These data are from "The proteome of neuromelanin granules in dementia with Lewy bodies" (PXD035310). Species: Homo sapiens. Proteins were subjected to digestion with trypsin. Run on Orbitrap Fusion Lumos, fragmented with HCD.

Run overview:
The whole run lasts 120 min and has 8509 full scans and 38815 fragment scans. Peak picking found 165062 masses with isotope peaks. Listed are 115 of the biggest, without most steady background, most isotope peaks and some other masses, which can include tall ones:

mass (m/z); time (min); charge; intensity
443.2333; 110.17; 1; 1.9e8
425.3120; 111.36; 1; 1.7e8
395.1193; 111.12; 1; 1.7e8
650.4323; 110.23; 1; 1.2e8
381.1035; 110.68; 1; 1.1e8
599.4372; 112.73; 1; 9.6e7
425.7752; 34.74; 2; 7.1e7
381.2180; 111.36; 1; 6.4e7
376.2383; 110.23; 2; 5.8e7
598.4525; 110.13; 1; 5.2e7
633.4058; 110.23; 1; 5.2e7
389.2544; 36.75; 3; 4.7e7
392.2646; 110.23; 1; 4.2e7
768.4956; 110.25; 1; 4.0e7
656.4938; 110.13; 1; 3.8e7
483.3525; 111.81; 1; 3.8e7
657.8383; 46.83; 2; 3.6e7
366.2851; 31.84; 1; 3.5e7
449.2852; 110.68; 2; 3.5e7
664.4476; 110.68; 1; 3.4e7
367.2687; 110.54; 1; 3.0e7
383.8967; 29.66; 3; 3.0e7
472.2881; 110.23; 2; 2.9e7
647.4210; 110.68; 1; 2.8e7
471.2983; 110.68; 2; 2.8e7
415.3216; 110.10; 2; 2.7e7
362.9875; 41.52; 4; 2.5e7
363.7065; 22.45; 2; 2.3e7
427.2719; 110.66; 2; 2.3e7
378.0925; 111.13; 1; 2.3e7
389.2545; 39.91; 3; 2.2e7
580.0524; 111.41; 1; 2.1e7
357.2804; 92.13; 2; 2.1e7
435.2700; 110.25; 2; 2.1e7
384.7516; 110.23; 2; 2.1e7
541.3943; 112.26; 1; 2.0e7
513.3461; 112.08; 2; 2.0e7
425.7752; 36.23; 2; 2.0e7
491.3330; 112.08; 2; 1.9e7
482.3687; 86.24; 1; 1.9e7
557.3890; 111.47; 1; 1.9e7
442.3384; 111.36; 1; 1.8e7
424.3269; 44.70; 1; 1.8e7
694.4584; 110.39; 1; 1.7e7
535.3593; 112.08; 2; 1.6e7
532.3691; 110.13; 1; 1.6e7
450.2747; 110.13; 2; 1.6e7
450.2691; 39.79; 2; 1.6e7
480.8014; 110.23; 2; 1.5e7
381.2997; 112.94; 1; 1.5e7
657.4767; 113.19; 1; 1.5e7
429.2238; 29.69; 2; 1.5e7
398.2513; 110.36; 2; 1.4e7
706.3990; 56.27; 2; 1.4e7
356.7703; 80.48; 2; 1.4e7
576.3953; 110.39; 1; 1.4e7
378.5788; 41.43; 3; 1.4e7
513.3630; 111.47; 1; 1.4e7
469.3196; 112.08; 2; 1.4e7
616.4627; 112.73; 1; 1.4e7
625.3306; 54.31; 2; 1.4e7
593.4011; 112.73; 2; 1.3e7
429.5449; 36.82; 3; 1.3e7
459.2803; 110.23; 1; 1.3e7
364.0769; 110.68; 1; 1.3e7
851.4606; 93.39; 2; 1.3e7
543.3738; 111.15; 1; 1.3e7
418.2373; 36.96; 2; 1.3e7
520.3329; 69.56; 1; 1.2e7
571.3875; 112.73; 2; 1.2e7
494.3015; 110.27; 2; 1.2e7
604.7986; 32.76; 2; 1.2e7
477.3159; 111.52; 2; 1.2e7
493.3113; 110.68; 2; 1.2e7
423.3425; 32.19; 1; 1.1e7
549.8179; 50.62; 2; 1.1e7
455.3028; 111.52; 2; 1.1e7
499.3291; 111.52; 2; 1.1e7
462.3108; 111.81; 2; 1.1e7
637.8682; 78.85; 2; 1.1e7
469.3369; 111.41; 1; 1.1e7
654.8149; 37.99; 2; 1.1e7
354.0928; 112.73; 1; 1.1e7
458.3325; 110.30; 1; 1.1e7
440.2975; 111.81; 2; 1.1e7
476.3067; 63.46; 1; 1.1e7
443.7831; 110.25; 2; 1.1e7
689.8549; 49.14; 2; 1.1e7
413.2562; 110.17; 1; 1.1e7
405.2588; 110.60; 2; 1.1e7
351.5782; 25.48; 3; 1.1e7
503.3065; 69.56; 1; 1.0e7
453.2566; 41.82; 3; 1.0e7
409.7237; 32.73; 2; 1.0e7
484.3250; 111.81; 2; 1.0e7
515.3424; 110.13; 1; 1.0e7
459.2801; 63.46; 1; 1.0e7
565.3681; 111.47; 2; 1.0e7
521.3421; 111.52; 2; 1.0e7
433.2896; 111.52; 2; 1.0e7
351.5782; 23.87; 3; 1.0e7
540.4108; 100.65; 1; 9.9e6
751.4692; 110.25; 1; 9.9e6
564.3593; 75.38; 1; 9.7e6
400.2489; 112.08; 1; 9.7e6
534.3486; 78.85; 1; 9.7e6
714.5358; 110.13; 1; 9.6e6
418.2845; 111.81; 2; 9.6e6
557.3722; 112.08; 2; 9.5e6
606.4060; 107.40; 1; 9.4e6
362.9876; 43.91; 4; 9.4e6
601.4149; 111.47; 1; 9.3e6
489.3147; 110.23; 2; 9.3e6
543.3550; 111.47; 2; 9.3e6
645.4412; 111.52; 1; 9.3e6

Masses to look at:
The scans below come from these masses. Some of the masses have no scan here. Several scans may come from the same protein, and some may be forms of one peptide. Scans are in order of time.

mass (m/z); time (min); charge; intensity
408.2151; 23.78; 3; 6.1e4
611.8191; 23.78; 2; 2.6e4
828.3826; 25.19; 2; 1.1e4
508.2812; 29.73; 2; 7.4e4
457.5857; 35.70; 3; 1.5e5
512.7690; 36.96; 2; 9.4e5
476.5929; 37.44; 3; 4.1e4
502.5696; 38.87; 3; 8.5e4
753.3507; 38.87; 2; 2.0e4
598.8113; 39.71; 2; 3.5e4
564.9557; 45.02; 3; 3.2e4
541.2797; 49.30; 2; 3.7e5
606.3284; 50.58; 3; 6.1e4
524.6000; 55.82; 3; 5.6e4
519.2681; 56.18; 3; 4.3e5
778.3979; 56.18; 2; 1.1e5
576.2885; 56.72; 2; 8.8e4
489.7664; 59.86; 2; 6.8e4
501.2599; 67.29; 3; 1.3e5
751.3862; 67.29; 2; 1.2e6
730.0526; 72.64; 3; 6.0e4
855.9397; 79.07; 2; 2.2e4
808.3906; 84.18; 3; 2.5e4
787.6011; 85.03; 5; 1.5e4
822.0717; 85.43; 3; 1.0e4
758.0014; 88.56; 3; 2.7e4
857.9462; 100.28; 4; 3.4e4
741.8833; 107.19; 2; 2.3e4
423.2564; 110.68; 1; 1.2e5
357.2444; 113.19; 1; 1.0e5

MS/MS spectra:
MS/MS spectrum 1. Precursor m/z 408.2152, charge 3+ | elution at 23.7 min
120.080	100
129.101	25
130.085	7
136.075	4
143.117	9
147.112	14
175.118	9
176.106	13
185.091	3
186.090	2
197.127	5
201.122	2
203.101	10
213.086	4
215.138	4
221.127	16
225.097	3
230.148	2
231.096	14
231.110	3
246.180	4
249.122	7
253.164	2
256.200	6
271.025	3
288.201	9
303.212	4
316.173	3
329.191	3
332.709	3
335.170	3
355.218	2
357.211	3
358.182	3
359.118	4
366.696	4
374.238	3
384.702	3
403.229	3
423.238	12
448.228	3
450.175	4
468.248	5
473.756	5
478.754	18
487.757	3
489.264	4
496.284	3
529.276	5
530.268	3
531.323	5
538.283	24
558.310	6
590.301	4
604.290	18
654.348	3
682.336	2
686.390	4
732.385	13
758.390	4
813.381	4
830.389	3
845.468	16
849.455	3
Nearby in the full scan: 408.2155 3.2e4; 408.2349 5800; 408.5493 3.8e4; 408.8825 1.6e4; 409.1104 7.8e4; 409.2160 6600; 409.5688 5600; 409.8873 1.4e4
Putative peptide: FTELKDDQVK - 99%
Source protein: Hexokinase-1 (HK1, P19367)
Marked peaks: [(120.08, "imm(F)"), (129.10, "y1-H2O"), (130.09, "y1-NH3"), (147.11, "y1"), (203.10, "int. TE-CO"), (213.09, "int. TE-H2O"), (221.13, "a2"), (231.10, "int. TE"), (231.11, "b2-H2O"), (246.18, "y2"), (249.12, "b2"), (357.21, "y3-NH3"), (358.18, "y6-NH3²⁺"), (359.12, "int. DDQ"), (366.70, "y6²⁺"), (374.24, "y3"), (423.24, "y7²⁺"), (478.75, "y8-H2O²⁺"), (487.76, "y8²⁺"), (489.26, "y4"), (529.28, "y9-H2O²⁺"), (538.28, "y9²⁺"), (604.29, "y5"), (732.39, "y6"), (845.47, "y7")]

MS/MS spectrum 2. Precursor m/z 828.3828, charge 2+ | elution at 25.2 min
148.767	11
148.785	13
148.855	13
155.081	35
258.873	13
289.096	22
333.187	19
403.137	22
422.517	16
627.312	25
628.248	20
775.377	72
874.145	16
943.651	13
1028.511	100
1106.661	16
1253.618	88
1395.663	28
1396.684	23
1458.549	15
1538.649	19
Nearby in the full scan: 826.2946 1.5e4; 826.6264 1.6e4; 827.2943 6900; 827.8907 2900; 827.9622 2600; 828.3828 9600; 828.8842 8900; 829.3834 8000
Putative peptide: [Carbamidomethyl]-AC[Carbamidomethyl]NPQPNGENAISAR - 40%
Source protein: Putative phospholipase B-like 2 (PLBD2, Q8NHP8), if the peptide is right
Marked peaks: [(289.10, "b2"), (333.19, "y3"), (403.14, "b3"), (627.31, "y12²⁺"), (628.25, "b5"), (1028.51, "y10"), (1253.62, "y12")]

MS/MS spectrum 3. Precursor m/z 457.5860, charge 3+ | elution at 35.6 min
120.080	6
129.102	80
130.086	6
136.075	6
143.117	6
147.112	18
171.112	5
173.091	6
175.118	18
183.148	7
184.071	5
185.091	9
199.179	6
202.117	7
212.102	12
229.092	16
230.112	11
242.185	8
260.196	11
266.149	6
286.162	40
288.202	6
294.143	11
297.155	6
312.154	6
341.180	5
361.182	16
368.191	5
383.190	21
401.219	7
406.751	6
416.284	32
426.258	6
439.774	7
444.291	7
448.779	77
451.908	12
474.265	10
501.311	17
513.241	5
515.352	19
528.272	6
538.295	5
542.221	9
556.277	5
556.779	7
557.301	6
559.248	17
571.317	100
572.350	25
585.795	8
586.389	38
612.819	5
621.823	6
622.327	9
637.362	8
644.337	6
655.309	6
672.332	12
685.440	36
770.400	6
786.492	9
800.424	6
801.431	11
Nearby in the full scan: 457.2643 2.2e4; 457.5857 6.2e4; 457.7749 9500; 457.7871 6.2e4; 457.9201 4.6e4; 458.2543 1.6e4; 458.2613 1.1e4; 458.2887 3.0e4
Putative peptide: KEWDLKPIADR - 99%
Source protein: Delta-1-pyrroline-5-carboxylate dehydrogenase, mitochondrial (ALDH4A1, P30038)
Marked peaks: [(175.12, "y1"), (286.16, "y5²⁺"), (361.18, "y3"), (406.75, "y7²⁺"), (451.91, "precursor-NH3³⁺"), (474.27, "y4"), (542.22, "b4-NH3"), (557.30, "y9²⁺"), (559.25, "b4"), (571.32, "y5"), (612.82, "y10-H2O²⁺"), (621.82, "y10²⁺"), (622.33, "y10²⁺ M+1"), (644.34, "a5"), (655.31, "b5-NH3"), (672.33, "b5"), (800.42, "b6")]

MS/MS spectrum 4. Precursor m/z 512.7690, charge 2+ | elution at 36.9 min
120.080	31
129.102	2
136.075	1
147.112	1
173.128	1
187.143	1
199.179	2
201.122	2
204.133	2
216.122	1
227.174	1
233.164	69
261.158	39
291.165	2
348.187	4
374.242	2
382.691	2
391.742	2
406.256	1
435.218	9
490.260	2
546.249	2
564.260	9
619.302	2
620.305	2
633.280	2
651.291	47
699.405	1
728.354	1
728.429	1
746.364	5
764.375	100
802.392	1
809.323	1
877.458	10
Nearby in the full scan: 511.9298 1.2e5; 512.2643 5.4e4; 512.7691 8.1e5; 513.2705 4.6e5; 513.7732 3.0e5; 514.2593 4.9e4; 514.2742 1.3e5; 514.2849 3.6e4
Putative peptide: FLLSESGSGK - 99%
Source protein: Hexokinase-1 (HK1, P19367)
Marked peaks: [(120.08, "imm(F)"), (129.10, "y1-H2O"), (147.11, "y1"), (173.13, "int. LS-CO"), (199.18, "int. LL-CO"), (201.12, "int. LS"), (204.13, "y2"), (227.17, "int. LL"), (233.16, "a2"), (261.16, "b2"), (291.17, "y3"), (348.19, "y4"), (374.24, "b3"), (382.69, "y8²⁺"), (435.22, "y5"), (546.25, "y6-H2O"), (564.26, "y6"), (633.28, "y7-H2O"), (651.29, "y7"), (746.36, "y8-H2O"), (764.38, "y8"), (877.46, "y9")]

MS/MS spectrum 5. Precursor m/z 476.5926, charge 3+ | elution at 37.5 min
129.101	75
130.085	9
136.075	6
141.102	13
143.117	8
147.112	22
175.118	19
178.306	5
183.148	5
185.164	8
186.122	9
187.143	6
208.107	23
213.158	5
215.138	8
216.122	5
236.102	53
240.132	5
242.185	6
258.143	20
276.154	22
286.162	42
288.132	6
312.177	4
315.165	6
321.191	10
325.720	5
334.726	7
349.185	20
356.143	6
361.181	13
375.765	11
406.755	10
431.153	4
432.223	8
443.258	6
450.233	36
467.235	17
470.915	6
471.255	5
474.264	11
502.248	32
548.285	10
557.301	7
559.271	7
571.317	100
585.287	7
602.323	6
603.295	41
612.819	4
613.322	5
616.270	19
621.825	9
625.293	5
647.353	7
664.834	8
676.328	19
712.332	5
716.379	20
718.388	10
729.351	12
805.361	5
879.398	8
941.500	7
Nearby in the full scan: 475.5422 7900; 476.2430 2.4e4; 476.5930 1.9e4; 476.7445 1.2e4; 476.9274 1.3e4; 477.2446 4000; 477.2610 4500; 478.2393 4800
Putative peptide: K[Carbamidomethyl]EWDLKPIADR - 35% / [Carbamidomethyl]-KEWDLKPIADR - 25% / KE[Carbamidomethyl]WDLKPIADR - 15% / KEWD[Carbamidomethyl]LKPIADR - 10%
Source protein: Delta-1-pyrroline-5-carboxylate dehydrogenase, mitochondrial (ALDH4A1, P30038)
Marked peaks, taking the likeliest candidate: [(175.12, "y1"), (286.16, "y5²⁺"), (315.17, "b2"), (361.18, "y3"), (406.76, "y7²⁺"), (431.15, "int. EWD"), (470.92, "precursor-NH3³⁺"), (474.26, "y4"), (557.30, "y9²⁺"), (571.32, "y5"), (612.82, "y10-H2O²⁺"), (613.32, "y10-H2O²⁺ M+1"), (616.27, "b4"), (621.83, "y10²⁺"), (712.33, "b5-NH3"), (729.35, "b5")]

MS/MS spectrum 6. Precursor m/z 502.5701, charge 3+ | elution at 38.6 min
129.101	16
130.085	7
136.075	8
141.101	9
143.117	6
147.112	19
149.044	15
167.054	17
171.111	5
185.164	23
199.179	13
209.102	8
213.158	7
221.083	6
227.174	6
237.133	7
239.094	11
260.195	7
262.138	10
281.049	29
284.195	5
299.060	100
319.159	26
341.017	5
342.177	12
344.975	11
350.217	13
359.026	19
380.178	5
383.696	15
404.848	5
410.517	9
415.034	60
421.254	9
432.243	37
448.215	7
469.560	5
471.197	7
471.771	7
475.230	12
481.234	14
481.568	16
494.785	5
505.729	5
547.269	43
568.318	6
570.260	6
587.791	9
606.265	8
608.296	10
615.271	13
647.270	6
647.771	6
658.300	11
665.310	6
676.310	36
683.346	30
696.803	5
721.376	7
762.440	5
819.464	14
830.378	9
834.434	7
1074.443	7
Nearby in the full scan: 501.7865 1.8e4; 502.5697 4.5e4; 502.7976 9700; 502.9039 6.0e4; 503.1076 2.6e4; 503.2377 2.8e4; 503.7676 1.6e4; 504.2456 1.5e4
Putative peptide: IVHAFDM[Oxidation]EDLGDK - 99%
Source protein: CDGSH iron-sulfur domain-containing protein 1 (CISD1, Q9NZ45)
Marked peaks: [(129.10, "y1-H2O"), (130.09, "y1-NH3"), (147.11, "y1"), (185.16, "a2"), (213.16, "b2"), (262.14, "y2"), (319.16, "y3"), (342.18, "b6²⁺"), (350.22, "b3"), (421.25, "b4"), (432.24, "y4"), (471.20, "int. HAFD"), (481.23, "precursor-CH4SO³⁺"), (481.57, "precursor-CH4SO³⁺ M+1"), (547.27, "y5"), (568.32, "b5"), (615.27, "y11-CH4SO²⁺"), (647.27, "y11²⁺"), (647.77, "y11²⁺ M+1"), (658.30, "y6-H2O"), (676.31, "y6"), (683.35, "b6"), (696.80, "y12²⁺"), (830.38, "b7"), (1074.44, "b9")]

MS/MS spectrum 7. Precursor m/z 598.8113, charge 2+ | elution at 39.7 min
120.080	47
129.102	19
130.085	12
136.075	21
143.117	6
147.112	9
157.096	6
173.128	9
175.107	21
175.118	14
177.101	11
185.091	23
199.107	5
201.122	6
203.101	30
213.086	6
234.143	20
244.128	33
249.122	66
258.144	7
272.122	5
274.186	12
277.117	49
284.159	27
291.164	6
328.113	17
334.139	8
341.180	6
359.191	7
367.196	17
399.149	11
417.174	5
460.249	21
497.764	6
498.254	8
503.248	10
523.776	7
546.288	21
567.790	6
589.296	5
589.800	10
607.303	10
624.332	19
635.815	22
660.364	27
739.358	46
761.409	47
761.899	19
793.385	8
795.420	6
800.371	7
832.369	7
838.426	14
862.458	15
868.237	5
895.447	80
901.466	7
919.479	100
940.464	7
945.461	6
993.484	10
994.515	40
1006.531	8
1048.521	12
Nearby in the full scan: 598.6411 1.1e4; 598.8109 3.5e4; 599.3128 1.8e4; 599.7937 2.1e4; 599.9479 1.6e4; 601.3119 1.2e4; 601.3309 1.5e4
Putative peptide: no peptide assigned

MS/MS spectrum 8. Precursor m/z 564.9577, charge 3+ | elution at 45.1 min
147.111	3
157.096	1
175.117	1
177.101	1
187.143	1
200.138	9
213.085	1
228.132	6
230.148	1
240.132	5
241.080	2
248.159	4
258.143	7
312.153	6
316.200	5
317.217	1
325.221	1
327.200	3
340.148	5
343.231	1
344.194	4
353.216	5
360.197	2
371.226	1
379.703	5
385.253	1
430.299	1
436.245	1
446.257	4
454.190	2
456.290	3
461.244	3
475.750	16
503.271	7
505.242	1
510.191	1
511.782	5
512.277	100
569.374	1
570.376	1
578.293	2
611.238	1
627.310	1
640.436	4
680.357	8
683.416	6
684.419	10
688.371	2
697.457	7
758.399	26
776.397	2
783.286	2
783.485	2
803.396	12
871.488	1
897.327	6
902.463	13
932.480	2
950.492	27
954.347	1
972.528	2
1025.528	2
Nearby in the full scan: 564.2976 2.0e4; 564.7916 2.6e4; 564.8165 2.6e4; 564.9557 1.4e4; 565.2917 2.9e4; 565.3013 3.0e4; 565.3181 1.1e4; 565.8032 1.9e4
Putative peptide: no confident match

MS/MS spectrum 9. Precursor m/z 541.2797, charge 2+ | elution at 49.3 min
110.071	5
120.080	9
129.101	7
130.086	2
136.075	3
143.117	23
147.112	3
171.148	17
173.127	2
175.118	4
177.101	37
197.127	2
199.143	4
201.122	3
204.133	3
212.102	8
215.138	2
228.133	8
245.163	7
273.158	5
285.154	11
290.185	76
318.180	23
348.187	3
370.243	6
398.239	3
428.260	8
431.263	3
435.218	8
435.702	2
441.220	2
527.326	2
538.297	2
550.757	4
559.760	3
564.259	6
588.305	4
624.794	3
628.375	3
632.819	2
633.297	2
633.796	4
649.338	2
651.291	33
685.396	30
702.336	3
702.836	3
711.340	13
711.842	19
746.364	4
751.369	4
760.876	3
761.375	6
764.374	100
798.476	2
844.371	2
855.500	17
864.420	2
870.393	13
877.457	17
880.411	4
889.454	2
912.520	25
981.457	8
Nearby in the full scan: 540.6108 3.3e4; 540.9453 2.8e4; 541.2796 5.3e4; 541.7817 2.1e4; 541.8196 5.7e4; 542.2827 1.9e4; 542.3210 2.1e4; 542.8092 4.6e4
Against scan 4, the neutral mass is about 57.02 Da heavier. Recurring here: that scan's y1, y2, y4, y5, y6, y7, y8 and y9. Moved by the same mass: scan 4's b2 to 318.18, b3 to 431.26.
Putative peptide: [Carbamidomethyl]-FLLSESGSGK - 85%
Source protein: Hexokinase-1 (HK1, P19367)
Marked peaks: [(120.08, "imm(F)"), (129.10, "y1-H2O"), (130.09, "y1-NH3"), (147.11, "y1"), (173.13, "int. LS-CO"), (177.10, "a1"), (201.12, "int. LS"), (204.13, "y2"), (290.19, "a2"), (318.18, "b2"), (348.19, "y4"), (431.26, "b3"), (435.22, "y5"), (564.26, "y6"), (651.29, "y7"), (746.36, "y8-H2O"), (764.37, "y8"), (877.46, "y9")]

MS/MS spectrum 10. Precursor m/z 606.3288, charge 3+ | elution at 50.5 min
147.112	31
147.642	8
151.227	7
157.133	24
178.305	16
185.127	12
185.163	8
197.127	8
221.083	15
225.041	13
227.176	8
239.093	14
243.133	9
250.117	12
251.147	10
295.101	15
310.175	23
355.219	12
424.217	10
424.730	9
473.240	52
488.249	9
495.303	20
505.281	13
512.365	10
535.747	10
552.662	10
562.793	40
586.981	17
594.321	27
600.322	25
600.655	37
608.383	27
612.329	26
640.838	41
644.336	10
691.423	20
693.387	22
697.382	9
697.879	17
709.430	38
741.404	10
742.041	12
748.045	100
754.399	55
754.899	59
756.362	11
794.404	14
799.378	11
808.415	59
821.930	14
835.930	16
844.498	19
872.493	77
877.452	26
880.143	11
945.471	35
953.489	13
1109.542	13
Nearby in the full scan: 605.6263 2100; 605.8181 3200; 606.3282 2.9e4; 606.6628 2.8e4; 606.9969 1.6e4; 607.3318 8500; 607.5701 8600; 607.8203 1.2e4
Putative peptide: [Carbamidomethyl]-RPAILTYHDVGLNYK - 30%
Source protein: Protein NDRG2 (NDRG2, Q9UN36), if the peptide is right
Marked peaks: [(147.11, "y1"), (157.13, "int. AI-CO"), (185.13, "int. AI"), (227.18, "int. IL"), (310.18, "y2"), (355.22, "b6²⁺"), (424.22, "y3"), (473.24, "y8²⁺"), (495.30, "b4"), (505.28, "b8²⁺"), (562.79, "b9²⁺"), (594.32, "y5"), (600.32, "precursor-H2O³⁺"), (600.66, "precursor-NH3³⁺"), (608.38, "b5"), (612.33, "b10²⁺"), (640.84, "b11²⁺"), (691.42, "b6-H2O"), (693.39, "y6"), (697.38, "b12²⁺"), (709.43, "b6"), (754.40, "b13²⁺"), (754.90, "b13²⁺ M+1"), (808.42, "y7"), (835.93, "b14²⁺"), (844.50, "a7"), (872.49, "b7"), (945.47, "y8")]

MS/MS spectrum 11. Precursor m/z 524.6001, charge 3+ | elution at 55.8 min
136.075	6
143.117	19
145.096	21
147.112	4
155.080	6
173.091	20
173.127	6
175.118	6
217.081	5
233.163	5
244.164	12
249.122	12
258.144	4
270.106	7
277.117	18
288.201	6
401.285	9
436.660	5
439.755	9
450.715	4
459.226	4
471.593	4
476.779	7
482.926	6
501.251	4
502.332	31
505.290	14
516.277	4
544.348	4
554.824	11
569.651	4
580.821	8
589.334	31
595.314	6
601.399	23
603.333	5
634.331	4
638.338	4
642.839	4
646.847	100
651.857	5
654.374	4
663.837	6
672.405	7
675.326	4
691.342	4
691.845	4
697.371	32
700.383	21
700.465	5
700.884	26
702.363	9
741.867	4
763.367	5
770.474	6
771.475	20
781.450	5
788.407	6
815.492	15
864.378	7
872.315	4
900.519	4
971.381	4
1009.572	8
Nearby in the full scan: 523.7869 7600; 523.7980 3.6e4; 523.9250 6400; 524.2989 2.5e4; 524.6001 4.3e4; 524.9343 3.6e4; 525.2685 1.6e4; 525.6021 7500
Putative peptide: no peptide assigned

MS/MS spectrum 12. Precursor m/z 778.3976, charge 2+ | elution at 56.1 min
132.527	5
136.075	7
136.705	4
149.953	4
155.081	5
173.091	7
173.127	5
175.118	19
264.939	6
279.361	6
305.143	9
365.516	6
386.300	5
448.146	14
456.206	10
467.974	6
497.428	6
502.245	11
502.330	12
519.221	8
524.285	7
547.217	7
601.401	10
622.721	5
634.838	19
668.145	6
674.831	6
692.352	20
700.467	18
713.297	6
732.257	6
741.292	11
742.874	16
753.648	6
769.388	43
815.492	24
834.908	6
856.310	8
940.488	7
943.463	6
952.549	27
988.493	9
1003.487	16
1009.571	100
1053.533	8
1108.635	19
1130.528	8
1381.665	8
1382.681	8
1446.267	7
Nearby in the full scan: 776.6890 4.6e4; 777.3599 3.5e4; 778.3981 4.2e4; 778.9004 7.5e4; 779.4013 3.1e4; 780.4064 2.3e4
Putative peptide: ATDC[Carbamidomethyl]VGHDVVTLLR - 99%
Source protein: Hexokinase-1 (HK1, P19367)
Marked peaks: [(155.08, "b2-H2O"), (173.09, "b2"), (175.12, "y1"), (448.15, "b4"), (502.33, "y4"), (519.22, "a5"), (547.22, "b5"), (601.40, "y5"), (634.84, "y11²⁺"), (692.35, "y12²⁺"), (700.47, "y6"), (713.30, "a7"), (741.29, "b7"), (742.87, "y13²⁺"), (769.39, "precursor-H2O²⁺"), (815.49, "y7"), (856.31, "b8"), (952.55, "y8"), (1009.57, "y9"), (1108.64, "y10"), (1381.67, "b13")]

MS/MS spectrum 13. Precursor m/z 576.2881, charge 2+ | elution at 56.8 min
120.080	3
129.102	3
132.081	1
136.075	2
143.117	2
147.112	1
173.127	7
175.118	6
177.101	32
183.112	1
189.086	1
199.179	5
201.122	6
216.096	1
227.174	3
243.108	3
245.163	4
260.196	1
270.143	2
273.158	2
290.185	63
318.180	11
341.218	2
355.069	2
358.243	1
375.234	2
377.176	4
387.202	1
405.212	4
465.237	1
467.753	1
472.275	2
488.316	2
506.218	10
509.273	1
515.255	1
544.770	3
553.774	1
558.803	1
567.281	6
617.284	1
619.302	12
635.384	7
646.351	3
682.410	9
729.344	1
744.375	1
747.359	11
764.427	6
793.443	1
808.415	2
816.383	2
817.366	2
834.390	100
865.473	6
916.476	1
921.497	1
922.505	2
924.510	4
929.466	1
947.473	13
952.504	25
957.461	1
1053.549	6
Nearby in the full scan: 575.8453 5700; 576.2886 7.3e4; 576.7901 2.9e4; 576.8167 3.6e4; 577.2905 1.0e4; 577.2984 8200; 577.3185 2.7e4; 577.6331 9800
Putative peptide: [Carbamidomethyl]-FLSQIESDR - 80%
Source protein: Hexokinase-1 (HK1, P19367) (or a close relative), if the peptide is right
Marked peaks: [(120.08, "imm(F)"), (173.13, "int. LS-CO"), (175.12, "y1"), (177.10, "a1"), (183.11, "int. LS-H2O"), (201.12, "int. LS"), (216.10, "int. SQ"), (290.19, "a2"), (318.18, "b2"), (377.18, "y3"), (387.20, "b3-H2O"), (405.21, "b3"), (465.24, "y8-H2O²⁺"), (506.22, "y4"), (515.26, "b4-H2O"), (567.28, "precursor-H2O²⁺"), (619.30, "y5"), (646.35, "b5"), (729.34, "y6-H2O"), (747.36, "y6"), (816.38, "y7-H2O"), (817.37, "y7-NH3"), (834.39, "y7"), (929.47, "y8-H2O"), (947.47, "y8")]

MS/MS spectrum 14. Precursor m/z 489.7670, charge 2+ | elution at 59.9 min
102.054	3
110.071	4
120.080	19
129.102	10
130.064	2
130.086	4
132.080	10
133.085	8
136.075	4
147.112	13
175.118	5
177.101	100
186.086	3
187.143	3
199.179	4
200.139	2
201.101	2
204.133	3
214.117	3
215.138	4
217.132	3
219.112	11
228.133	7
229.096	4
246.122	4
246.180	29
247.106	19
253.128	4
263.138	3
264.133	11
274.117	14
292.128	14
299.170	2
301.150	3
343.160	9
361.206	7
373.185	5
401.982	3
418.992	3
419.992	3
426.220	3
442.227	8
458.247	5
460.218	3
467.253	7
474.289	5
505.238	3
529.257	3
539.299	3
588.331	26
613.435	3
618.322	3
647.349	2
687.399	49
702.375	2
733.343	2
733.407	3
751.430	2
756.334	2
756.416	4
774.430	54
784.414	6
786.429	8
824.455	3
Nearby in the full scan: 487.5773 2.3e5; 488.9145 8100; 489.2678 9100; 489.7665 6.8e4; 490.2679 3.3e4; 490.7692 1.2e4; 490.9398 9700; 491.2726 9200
Putative peptide: [Carbamidomethyl]-FSVNLDVK - 80%
Source protein: Alpha-crystallin B chain (CRYAB, P02511), if the peptide is right
Marked peaks: [(120.08, "imm(F)"), (129.10, "y1-H2O"), (130.09, "y1-NH3"), (147.11, "y1"), (177.10, "a1"), (200.14, "int. NL-CO"), (214.12, "int. VN"), (228.13, "int. NL"), (246.18, "y2"), (264.13, "a2"), (274.12, "b2-H2O"), (292.13, "b2"), (301.15, "int. SVN"), (343.16, "int. NLD"), (361.21, "y3"), (373.19, "b3-H2O"), (442.23, "int. VNLD"), (474.29, "y4"), (505.24, "b4"), (588.33, "y5"), (618.32, "b5"), (687.40, "y6"), (733.34, "b6"), (756.42, "y7-H2O"), (774.43, "y7")]

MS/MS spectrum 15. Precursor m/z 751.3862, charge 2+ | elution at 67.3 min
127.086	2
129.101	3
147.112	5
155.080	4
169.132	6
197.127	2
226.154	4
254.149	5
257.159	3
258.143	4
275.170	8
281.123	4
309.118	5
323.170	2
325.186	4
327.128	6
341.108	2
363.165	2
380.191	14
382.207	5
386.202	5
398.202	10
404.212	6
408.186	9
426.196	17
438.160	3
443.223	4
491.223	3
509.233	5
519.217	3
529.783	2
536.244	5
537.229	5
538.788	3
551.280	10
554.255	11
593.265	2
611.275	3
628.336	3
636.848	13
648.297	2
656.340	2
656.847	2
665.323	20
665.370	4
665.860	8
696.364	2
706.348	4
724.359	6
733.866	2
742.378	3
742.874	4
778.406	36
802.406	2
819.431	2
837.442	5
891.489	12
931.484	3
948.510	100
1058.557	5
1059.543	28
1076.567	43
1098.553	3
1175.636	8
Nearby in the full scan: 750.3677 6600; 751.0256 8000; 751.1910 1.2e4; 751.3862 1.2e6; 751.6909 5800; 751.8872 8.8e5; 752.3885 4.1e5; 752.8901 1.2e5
Putative peptide: GDGPVQGIINFEQK - 99%
Source protein: Superoxide dismutase [Cu-Zn] (SOD1, P00441)
Marked peaks: [(127.09, "int. GP-CO"), (129.10, "y1-H2O"), (147.11, "y1"), (155.08, "int. GP"), (169.13, "int. PV-CO"), (197.13, "int. PV"), (254.15, "int. GPV"), (257.16, "y2-H2O"), (258.14, "y2-NH3"), (275.17, "y2"), (309.12, "b4-H2O"), (325.19, "int. PVQ"), (327.13, "b4"), (382.21, "int. GPVQ"), (386.20, "y3-H2O"), (398.20, "a5"), (404.21, "y3"), (408.19, "b5-H2O"), (426.20, "b5"), (519.22, "int. NFEQ"), (529.78, "y9-H2O²⁺"), (536.24, "b6-H2O"), (537.23, "b6-NH3"), (538.79, "y9²⁺"), (551.28, "y4"), (554.26, "b6"), (593.27, "b7-H2O"), (611.28, "b7"), (628.34, "y11-NH3²⁺"), (636.85, "y11²⁺"), (648.30, "y5-NH3"), (656.85, "y12-NH3²⁺"), (665.32, "y5"), (696.36, "a8"), (706.35, "b8-H2O"), (724.36, "b8"), (742.38, "precursor-H2O²⁺"), (742.87, "precursor-NH3²⁺"), (778.41, "y6"), (819.43, "b9-H2O"), (837.44, "b9"), (891.49, "y7"), (931.48, "y8-NH3"), (948.51, "y8"), (1058.56, "y9-H2O"), (1059.54, "y9-NH3"), (1076.57, "y9"), (1098.55, "b11"), (1175.64, "y10")]

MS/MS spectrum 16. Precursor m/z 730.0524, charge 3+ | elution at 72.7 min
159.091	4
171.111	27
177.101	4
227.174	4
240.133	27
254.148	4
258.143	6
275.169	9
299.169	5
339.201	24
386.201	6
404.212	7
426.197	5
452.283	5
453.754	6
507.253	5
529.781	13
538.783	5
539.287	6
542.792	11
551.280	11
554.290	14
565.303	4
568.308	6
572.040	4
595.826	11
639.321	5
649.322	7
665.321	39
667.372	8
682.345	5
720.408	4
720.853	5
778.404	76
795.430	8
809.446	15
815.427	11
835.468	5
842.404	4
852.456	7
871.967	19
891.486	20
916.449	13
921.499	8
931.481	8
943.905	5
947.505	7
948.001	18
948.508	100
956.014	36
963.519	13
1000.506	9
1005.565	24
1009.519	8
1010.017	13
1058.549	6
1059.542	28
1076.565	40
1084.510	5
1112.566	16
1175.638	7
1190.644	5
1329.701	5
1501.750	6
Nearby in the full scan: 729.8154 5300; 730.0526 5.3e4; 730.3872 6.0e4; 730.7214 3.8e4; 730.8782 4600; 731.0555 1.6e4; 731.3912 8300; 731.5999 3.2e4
Putative peptide: not identified

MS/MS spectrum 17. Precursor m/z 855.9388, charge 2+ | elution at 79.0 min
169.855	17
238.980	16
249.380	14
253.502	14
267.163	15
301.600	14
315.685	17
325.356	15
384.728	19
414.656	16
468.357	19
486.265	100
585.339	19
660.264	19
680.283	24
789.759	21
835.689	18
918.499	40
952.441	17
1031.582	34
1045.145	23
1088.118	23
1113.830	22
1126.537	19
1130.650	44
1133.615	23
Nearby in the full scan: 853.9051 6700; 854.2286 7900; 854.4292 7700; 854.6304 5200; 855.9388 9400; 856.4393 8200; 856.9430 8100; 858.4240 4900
Putative peptide: SDQSYVISFVVPNQK - 90%
Source protein: Long-chain-fatty-acid--CoA ligase 4 (ACSL4, O60488)
Marked peaks: [(486.27, "y4"), (680.28, "b6"), (918.50, "y8"), (1031.58, "y9"), (1126.54, "b10"), (1130.65, "y10")]

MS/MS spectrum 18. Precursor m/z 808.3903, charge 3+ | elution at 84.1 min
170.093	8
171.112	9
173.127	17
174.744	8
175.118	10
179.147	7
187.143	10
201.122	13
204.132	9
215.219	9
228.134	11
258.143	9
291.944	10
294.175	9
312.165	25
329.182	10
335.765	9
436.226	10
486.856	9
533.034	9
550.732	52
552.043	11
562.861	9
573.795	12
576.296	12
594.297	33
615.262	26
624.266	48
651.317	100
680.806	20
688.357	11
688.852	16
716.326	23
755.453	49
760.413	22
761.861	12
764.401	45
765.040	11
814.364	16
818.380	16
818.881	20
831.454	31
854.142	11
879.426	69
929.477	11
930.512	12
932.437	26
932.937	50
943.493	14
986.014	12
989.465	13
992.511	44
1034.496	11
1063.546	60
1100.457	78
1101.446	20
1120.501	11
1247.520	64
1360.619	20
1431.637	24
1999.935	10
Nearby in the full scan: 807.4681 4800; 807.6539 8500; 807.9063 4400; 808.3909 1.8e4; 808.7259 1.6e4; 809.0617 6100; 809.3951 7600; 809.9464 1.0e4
Putative peptide: RTPD[Carbamidomethyl]GTENGDFLALDLGGTNFR - 15% / [Carbamidomethyl]-RTPDGTENGDFLALDLGGTNFR - 15% / RTPDGTE[Carbamidomethyl]NGDFLALDLGGTNFR - 15%
Source protein: Hexokinase-1 (HK1, P19367), if the peptide is right
Marked peaks, taking the likeliest candidate: [(171.11, "int. LG"), (175.12, "y1"), (228.13, "int. LGG"), (329.18, "int. LGGT"), (436.23, "y3"), (550.73, "b10²⁺"), (594.30, "y5"), (615.26, "b11-H2O²⁺"), (624.27, "b11²⁺"), (651.32, "y6"), (680.81, "b12²⁺"), (716.33, "b13²⁺"), (764.40, "y7"), (814.36, "b7"), (879.43, "y8"), (992.51, "y9"), (1063.55, "y10"), (1100.46, "b10"), (1247.52, "b11"), (1431.64, "b13")]

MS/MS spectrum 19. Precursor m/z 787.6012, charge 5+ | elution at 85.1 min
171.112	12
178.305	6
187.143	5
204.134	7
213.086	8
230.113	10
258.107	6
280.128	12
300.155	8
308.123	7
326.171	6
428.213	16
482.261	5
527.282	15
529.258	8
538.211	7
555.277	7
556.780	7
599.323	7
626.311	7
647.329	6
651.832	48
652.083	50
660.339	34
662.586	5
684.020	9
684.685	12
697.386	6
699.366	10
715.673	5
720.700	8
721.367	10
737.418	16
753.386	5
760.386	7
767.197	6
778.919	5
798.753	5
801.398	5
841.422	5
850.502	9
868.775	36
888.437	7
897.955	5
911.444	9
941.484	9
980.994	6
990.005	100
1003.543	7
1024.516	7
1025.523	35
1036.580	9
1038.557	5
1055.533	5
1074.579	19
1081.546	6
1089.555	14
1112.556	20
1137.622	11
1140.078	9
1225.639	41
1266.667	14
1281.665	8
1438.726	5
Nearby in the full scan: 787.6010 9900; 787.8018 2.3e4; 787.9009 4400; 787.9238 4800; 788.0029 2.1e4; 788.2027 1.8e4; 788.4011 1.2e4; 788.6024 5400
Putative peptide: VAEQVGIDKGDIPDLTQAPSSLMETLEQH[Carbamidomethyl]LNTLEGK - 10% / VAEQVGIDKGDIPD[Carbamidomethyl]LTQAPSSLMETLEQHLNTLEGK - 5% / VAEQVGIDKGDIPDLTQAPSSLM[Carbamidomethyl]ETLEQHLNTLEGK - 5% / VAEQVGIDKGDIPDLTQAPSSLME[Carbamidomethyl]TLEQHLNTLEGK - 5%
Source protein: Clathrin coat assembly protein AP180 (SNAP91, O60641), if the peptide is right
Marked peaks, taking the likeliest candidate: [(171.11, "b2"), (204.13, "y2"), (300.16, "b3"), (428.21, "b4"), (527.28, "b5"), (556.78, "b11²⁺"), (697.39, "b7"), (897.96, "y15-H2O²⁺"), (941.48, "y25³⁺"), (1112.56, "b11"), (1225.64, "b12")]

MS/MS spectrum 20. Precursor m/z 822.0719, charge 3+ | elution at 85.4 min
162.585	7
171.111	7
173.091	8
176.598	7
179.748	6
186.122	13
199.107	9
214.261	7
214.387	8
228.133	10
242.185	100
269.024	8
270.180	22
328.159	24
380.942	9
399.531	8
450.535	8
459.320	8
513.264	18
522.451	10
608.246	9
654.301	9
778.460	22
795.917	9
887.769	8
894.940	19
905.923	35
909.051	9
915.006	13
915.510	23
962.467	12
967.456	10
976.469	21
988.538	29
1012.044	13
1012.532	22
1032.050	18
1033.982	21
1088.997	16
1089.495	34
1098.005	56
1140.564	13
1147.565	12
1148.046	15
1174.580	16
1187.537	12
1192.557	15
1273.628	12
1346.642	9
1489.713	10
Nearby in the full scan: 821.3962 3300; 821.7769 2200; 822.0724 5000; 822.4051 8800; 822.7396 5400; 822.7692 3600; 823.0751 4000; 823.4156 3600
Putative peptide: [Carbamidomethyl]-LVQDYGLESEVAQHLAATYGDK - 35%
Source protein: Glycerol-3-phosphate dehydrogenase, mitochondrial (GPD2, P43304), if the peptide is right
Marked peaks: [(171.11, "b1"), (173.09, "int. AT"), (228.13, "int. VQ"), (242.19, "a2"), (270.18, "b2"), (513.26, "b4"), (654.30, "y6"), (894.94, "y17²⁺"), (967.46, "y18-H2O²⁺"), (976.47, "y18²⁺"), (1033.98, "y19²⁺"), (1089.00, "y20-H2O²⁺"), (1089.50, "y20-NH3²⁺"), (1098.01, "y20²⁺"), (1174.58, "y11"), (1489.71, "b13")]

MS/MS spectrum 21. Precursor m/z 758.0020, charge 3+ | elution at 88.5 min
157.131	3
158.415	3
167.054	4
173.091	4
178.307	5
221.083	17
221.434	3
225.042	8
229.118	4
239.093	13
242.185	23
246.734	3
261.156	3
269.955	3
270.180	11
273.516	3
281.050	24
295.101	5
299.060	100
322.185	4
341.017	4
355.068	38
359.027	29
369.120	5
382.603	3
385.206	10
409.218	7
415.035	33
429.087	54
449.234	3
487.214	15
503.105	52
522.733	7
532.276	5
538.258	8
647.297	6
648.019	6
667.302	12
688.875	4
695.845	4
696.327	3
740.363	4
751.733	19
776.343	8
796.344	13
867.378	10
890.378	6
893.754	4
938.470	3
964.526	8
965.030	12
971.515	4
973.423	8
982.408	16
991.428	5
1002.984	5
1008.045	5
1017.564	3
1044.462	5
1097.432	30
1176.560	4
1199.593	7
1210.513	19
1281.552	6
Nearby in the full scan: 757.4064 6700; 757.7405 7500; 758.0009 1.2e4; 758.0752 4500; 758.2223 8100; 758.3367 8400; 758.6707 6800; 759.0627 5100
Putative peptide: [Carbamidomethyl]-VIDFDENTALDDAEEESFR - 70%
Source protein: Reticulocalbin-2 (RCN2, Q14257), if the peptide is right
Marked peaks: [(242.19, "a2"), (270.18, "b2"), (322.19, "y2"), (385.21, "b3"), (409.22, "y3"), (532.28, "b4"), (538.26, "y4"), (647.30, "b5"), (667.30, "y5"), (776.34, "b6"), (796.34, "y6"), (867.38, "y7"), (890.38, "b7"), (973.42, "b8-H2O"), (982.41, "y8"), (991.43, "b8"), (1044.46, "b9-H2O"), (1097.43, "y9"), (1210.51, "y10"), (1281.55, "y11")]

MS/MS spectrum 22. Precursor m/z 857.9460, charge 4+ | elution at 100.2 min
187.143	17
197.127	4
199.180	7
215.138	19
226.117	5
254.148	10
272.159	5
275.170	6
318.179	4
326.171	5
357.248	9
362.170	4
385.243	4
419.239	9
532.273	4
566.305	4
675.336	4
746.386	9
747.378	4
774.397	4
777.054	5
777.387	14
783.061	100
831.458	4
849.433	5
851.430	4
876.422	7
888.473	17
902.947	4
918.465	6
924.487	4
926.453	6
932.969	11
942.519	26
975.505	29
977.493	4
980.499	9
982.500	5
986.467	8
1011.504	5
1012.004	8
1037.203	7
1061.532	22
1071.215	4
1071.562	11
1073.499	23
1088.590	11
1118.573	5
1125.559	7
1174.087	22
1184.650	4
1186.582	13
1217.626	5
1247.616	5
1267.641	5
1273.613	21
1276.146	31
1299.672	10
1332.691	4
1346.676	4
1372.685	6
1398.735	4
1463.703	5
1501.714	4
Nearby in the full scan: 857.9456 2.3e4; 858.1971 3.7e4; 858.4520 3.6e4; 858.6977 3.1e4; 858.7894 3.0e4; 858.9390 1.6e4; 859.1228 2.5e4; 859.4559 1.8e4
Putative peptide: unknown

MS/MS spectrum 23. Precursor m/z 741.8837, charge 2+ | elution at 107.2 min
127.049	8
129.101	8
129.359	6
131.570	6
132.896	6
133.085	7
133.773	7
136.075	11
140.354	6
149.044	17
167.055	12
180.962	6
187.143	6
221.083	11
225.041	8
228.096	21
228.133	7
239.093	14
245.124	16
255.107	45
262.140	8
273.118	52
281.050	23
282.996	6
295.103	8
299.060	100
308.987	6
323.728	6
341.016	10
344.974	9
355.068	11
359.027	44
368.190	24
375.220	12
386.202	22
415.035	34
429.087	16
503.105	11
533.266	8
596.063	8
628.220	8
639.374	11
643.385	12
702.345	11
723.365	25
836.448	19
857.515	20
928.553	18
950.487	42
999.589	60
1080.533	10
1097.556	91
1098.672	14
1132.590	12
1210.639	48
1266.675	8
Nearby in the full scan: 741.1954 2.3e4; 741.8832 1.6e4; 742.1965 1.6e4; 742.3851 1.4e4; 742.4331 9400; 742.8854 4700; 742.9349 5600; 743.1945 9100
Putative peptide: [Carbamidomethyl]-NTLFNLSNFLDK - 70%
Source protein: Clathrin coat assembly protein AP180 (SNAP91, O60641) (or a close relative), if the peptide is right
Marked peaks: [(129.10, "y1-H2O"), (245.12, "a2"), (255.11, "b2-H2O"), (262.14, "y2"), (273.12, "b2"), (368.19, "b3-H2O"), (375.22, "y3"), (386.20, "b3"), (533.27, "b4"), (723.37, "y6"), (836.45, "y7"), (950.49, "y8"), (1080.53, "y9-NH3"), (1097.56, "y9"), (1210.64, "y10")]

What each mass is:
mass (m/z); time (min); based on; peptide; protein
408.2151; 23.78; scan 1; FTELKDDQVK; HK1
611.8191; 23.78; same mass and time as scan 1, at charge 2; FTELKDDQVK; HK1
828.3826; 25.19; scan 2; [Carbamidomethyl]-AC[Carbamidomethyl]NPQPNGENAISAR (only a guess); PLBD2, if the peptide is right
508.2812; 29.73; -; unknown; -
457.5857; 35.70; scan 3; KEWDLKPIADR; ALDH4A1
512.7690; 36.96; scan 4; FLLSESGSGK; HK1
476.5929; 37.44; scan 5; K[Carbamidomethyl]EWDLKPIADR (site uncertain); ALDH4A1
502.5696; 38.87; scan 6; IVHAFDM[Oxidation]EDLGDK; CISD1
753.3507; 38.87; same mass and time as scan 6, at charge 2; IVHAFDM[Oxidation]EDLGDK; CISD1
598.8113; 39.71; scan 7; unknown; -
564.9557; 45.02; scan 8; unknown; -
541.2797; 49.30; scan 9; [Carbamidomethyl]-FLLSESGSGK; HK1
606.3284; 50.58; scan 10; [Carbamidomethyl]-RPAILTYHDVGLNYK (only a guess); NDRG2, if the peptide is right
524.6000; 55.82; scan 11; unknown; -
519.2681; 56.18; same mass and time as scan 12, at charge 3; ATDC[Carbamidomethyl]VGHDVVTLLR; HK1
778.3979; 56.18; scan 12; ATDC[Carbamidomethyl]VGHDVVTLLR; HK1
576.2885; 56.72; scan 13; [Carbamidomethyl]-FLSQIESDR (uncertain); HK1 (or a close relative), if the peptide is right
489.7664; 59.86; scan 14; [Carbamidomethyl]-FSVNLDVK (uncertain); CRYAB, if the peptide is right
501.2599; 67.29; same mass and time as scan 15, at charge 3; GDGPVQGIINFEQK; SOD1
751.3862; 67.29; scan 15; GDGPVQGIINFEQK; SOD1
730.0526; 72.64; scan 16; unknown; -
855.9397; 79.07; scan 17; SDQSYVISFVVPNQK; ACSL4
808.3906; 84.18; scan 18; RTPD[Carbamidomethyl]GTENGDFLALDLGGTNFR (only a guess); HK1, if the peptide is right
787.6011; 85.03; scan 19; VAEQVGIDKGDIPDLTQAPSSLMETLEQH[Carbamidomethyl]LNTLEGK (only a guess); SNAP91, if the peptide is right
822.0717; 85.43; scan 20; [Carbamidomethyl]-LVQDYGLESEVAQHLAATYGDK (only a guess); GPD2, if the peptide is right
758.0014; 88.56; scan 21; [Carbamidomethyl]-VIDFDENTALDDAEEESFR (uncertain); RCN2, if the peptide is right
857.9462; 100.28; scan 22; unknown; -
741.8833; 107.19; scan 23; [Carbamidomethyl]-NTLFNLSNFLDK (uncertain); SNAP91 (or a close relative), if the peptide is right
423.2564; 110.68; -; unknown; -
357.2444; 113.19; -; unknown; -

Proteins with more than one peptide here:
- Scans 1, 4, 9 and 12: 3 peptides of Hexokinase-1 (HK1, P19367). These scans cover residues 11-20, 442-451 and 625-638 of its 917 residues. Scans 13 and 18 may belong here too.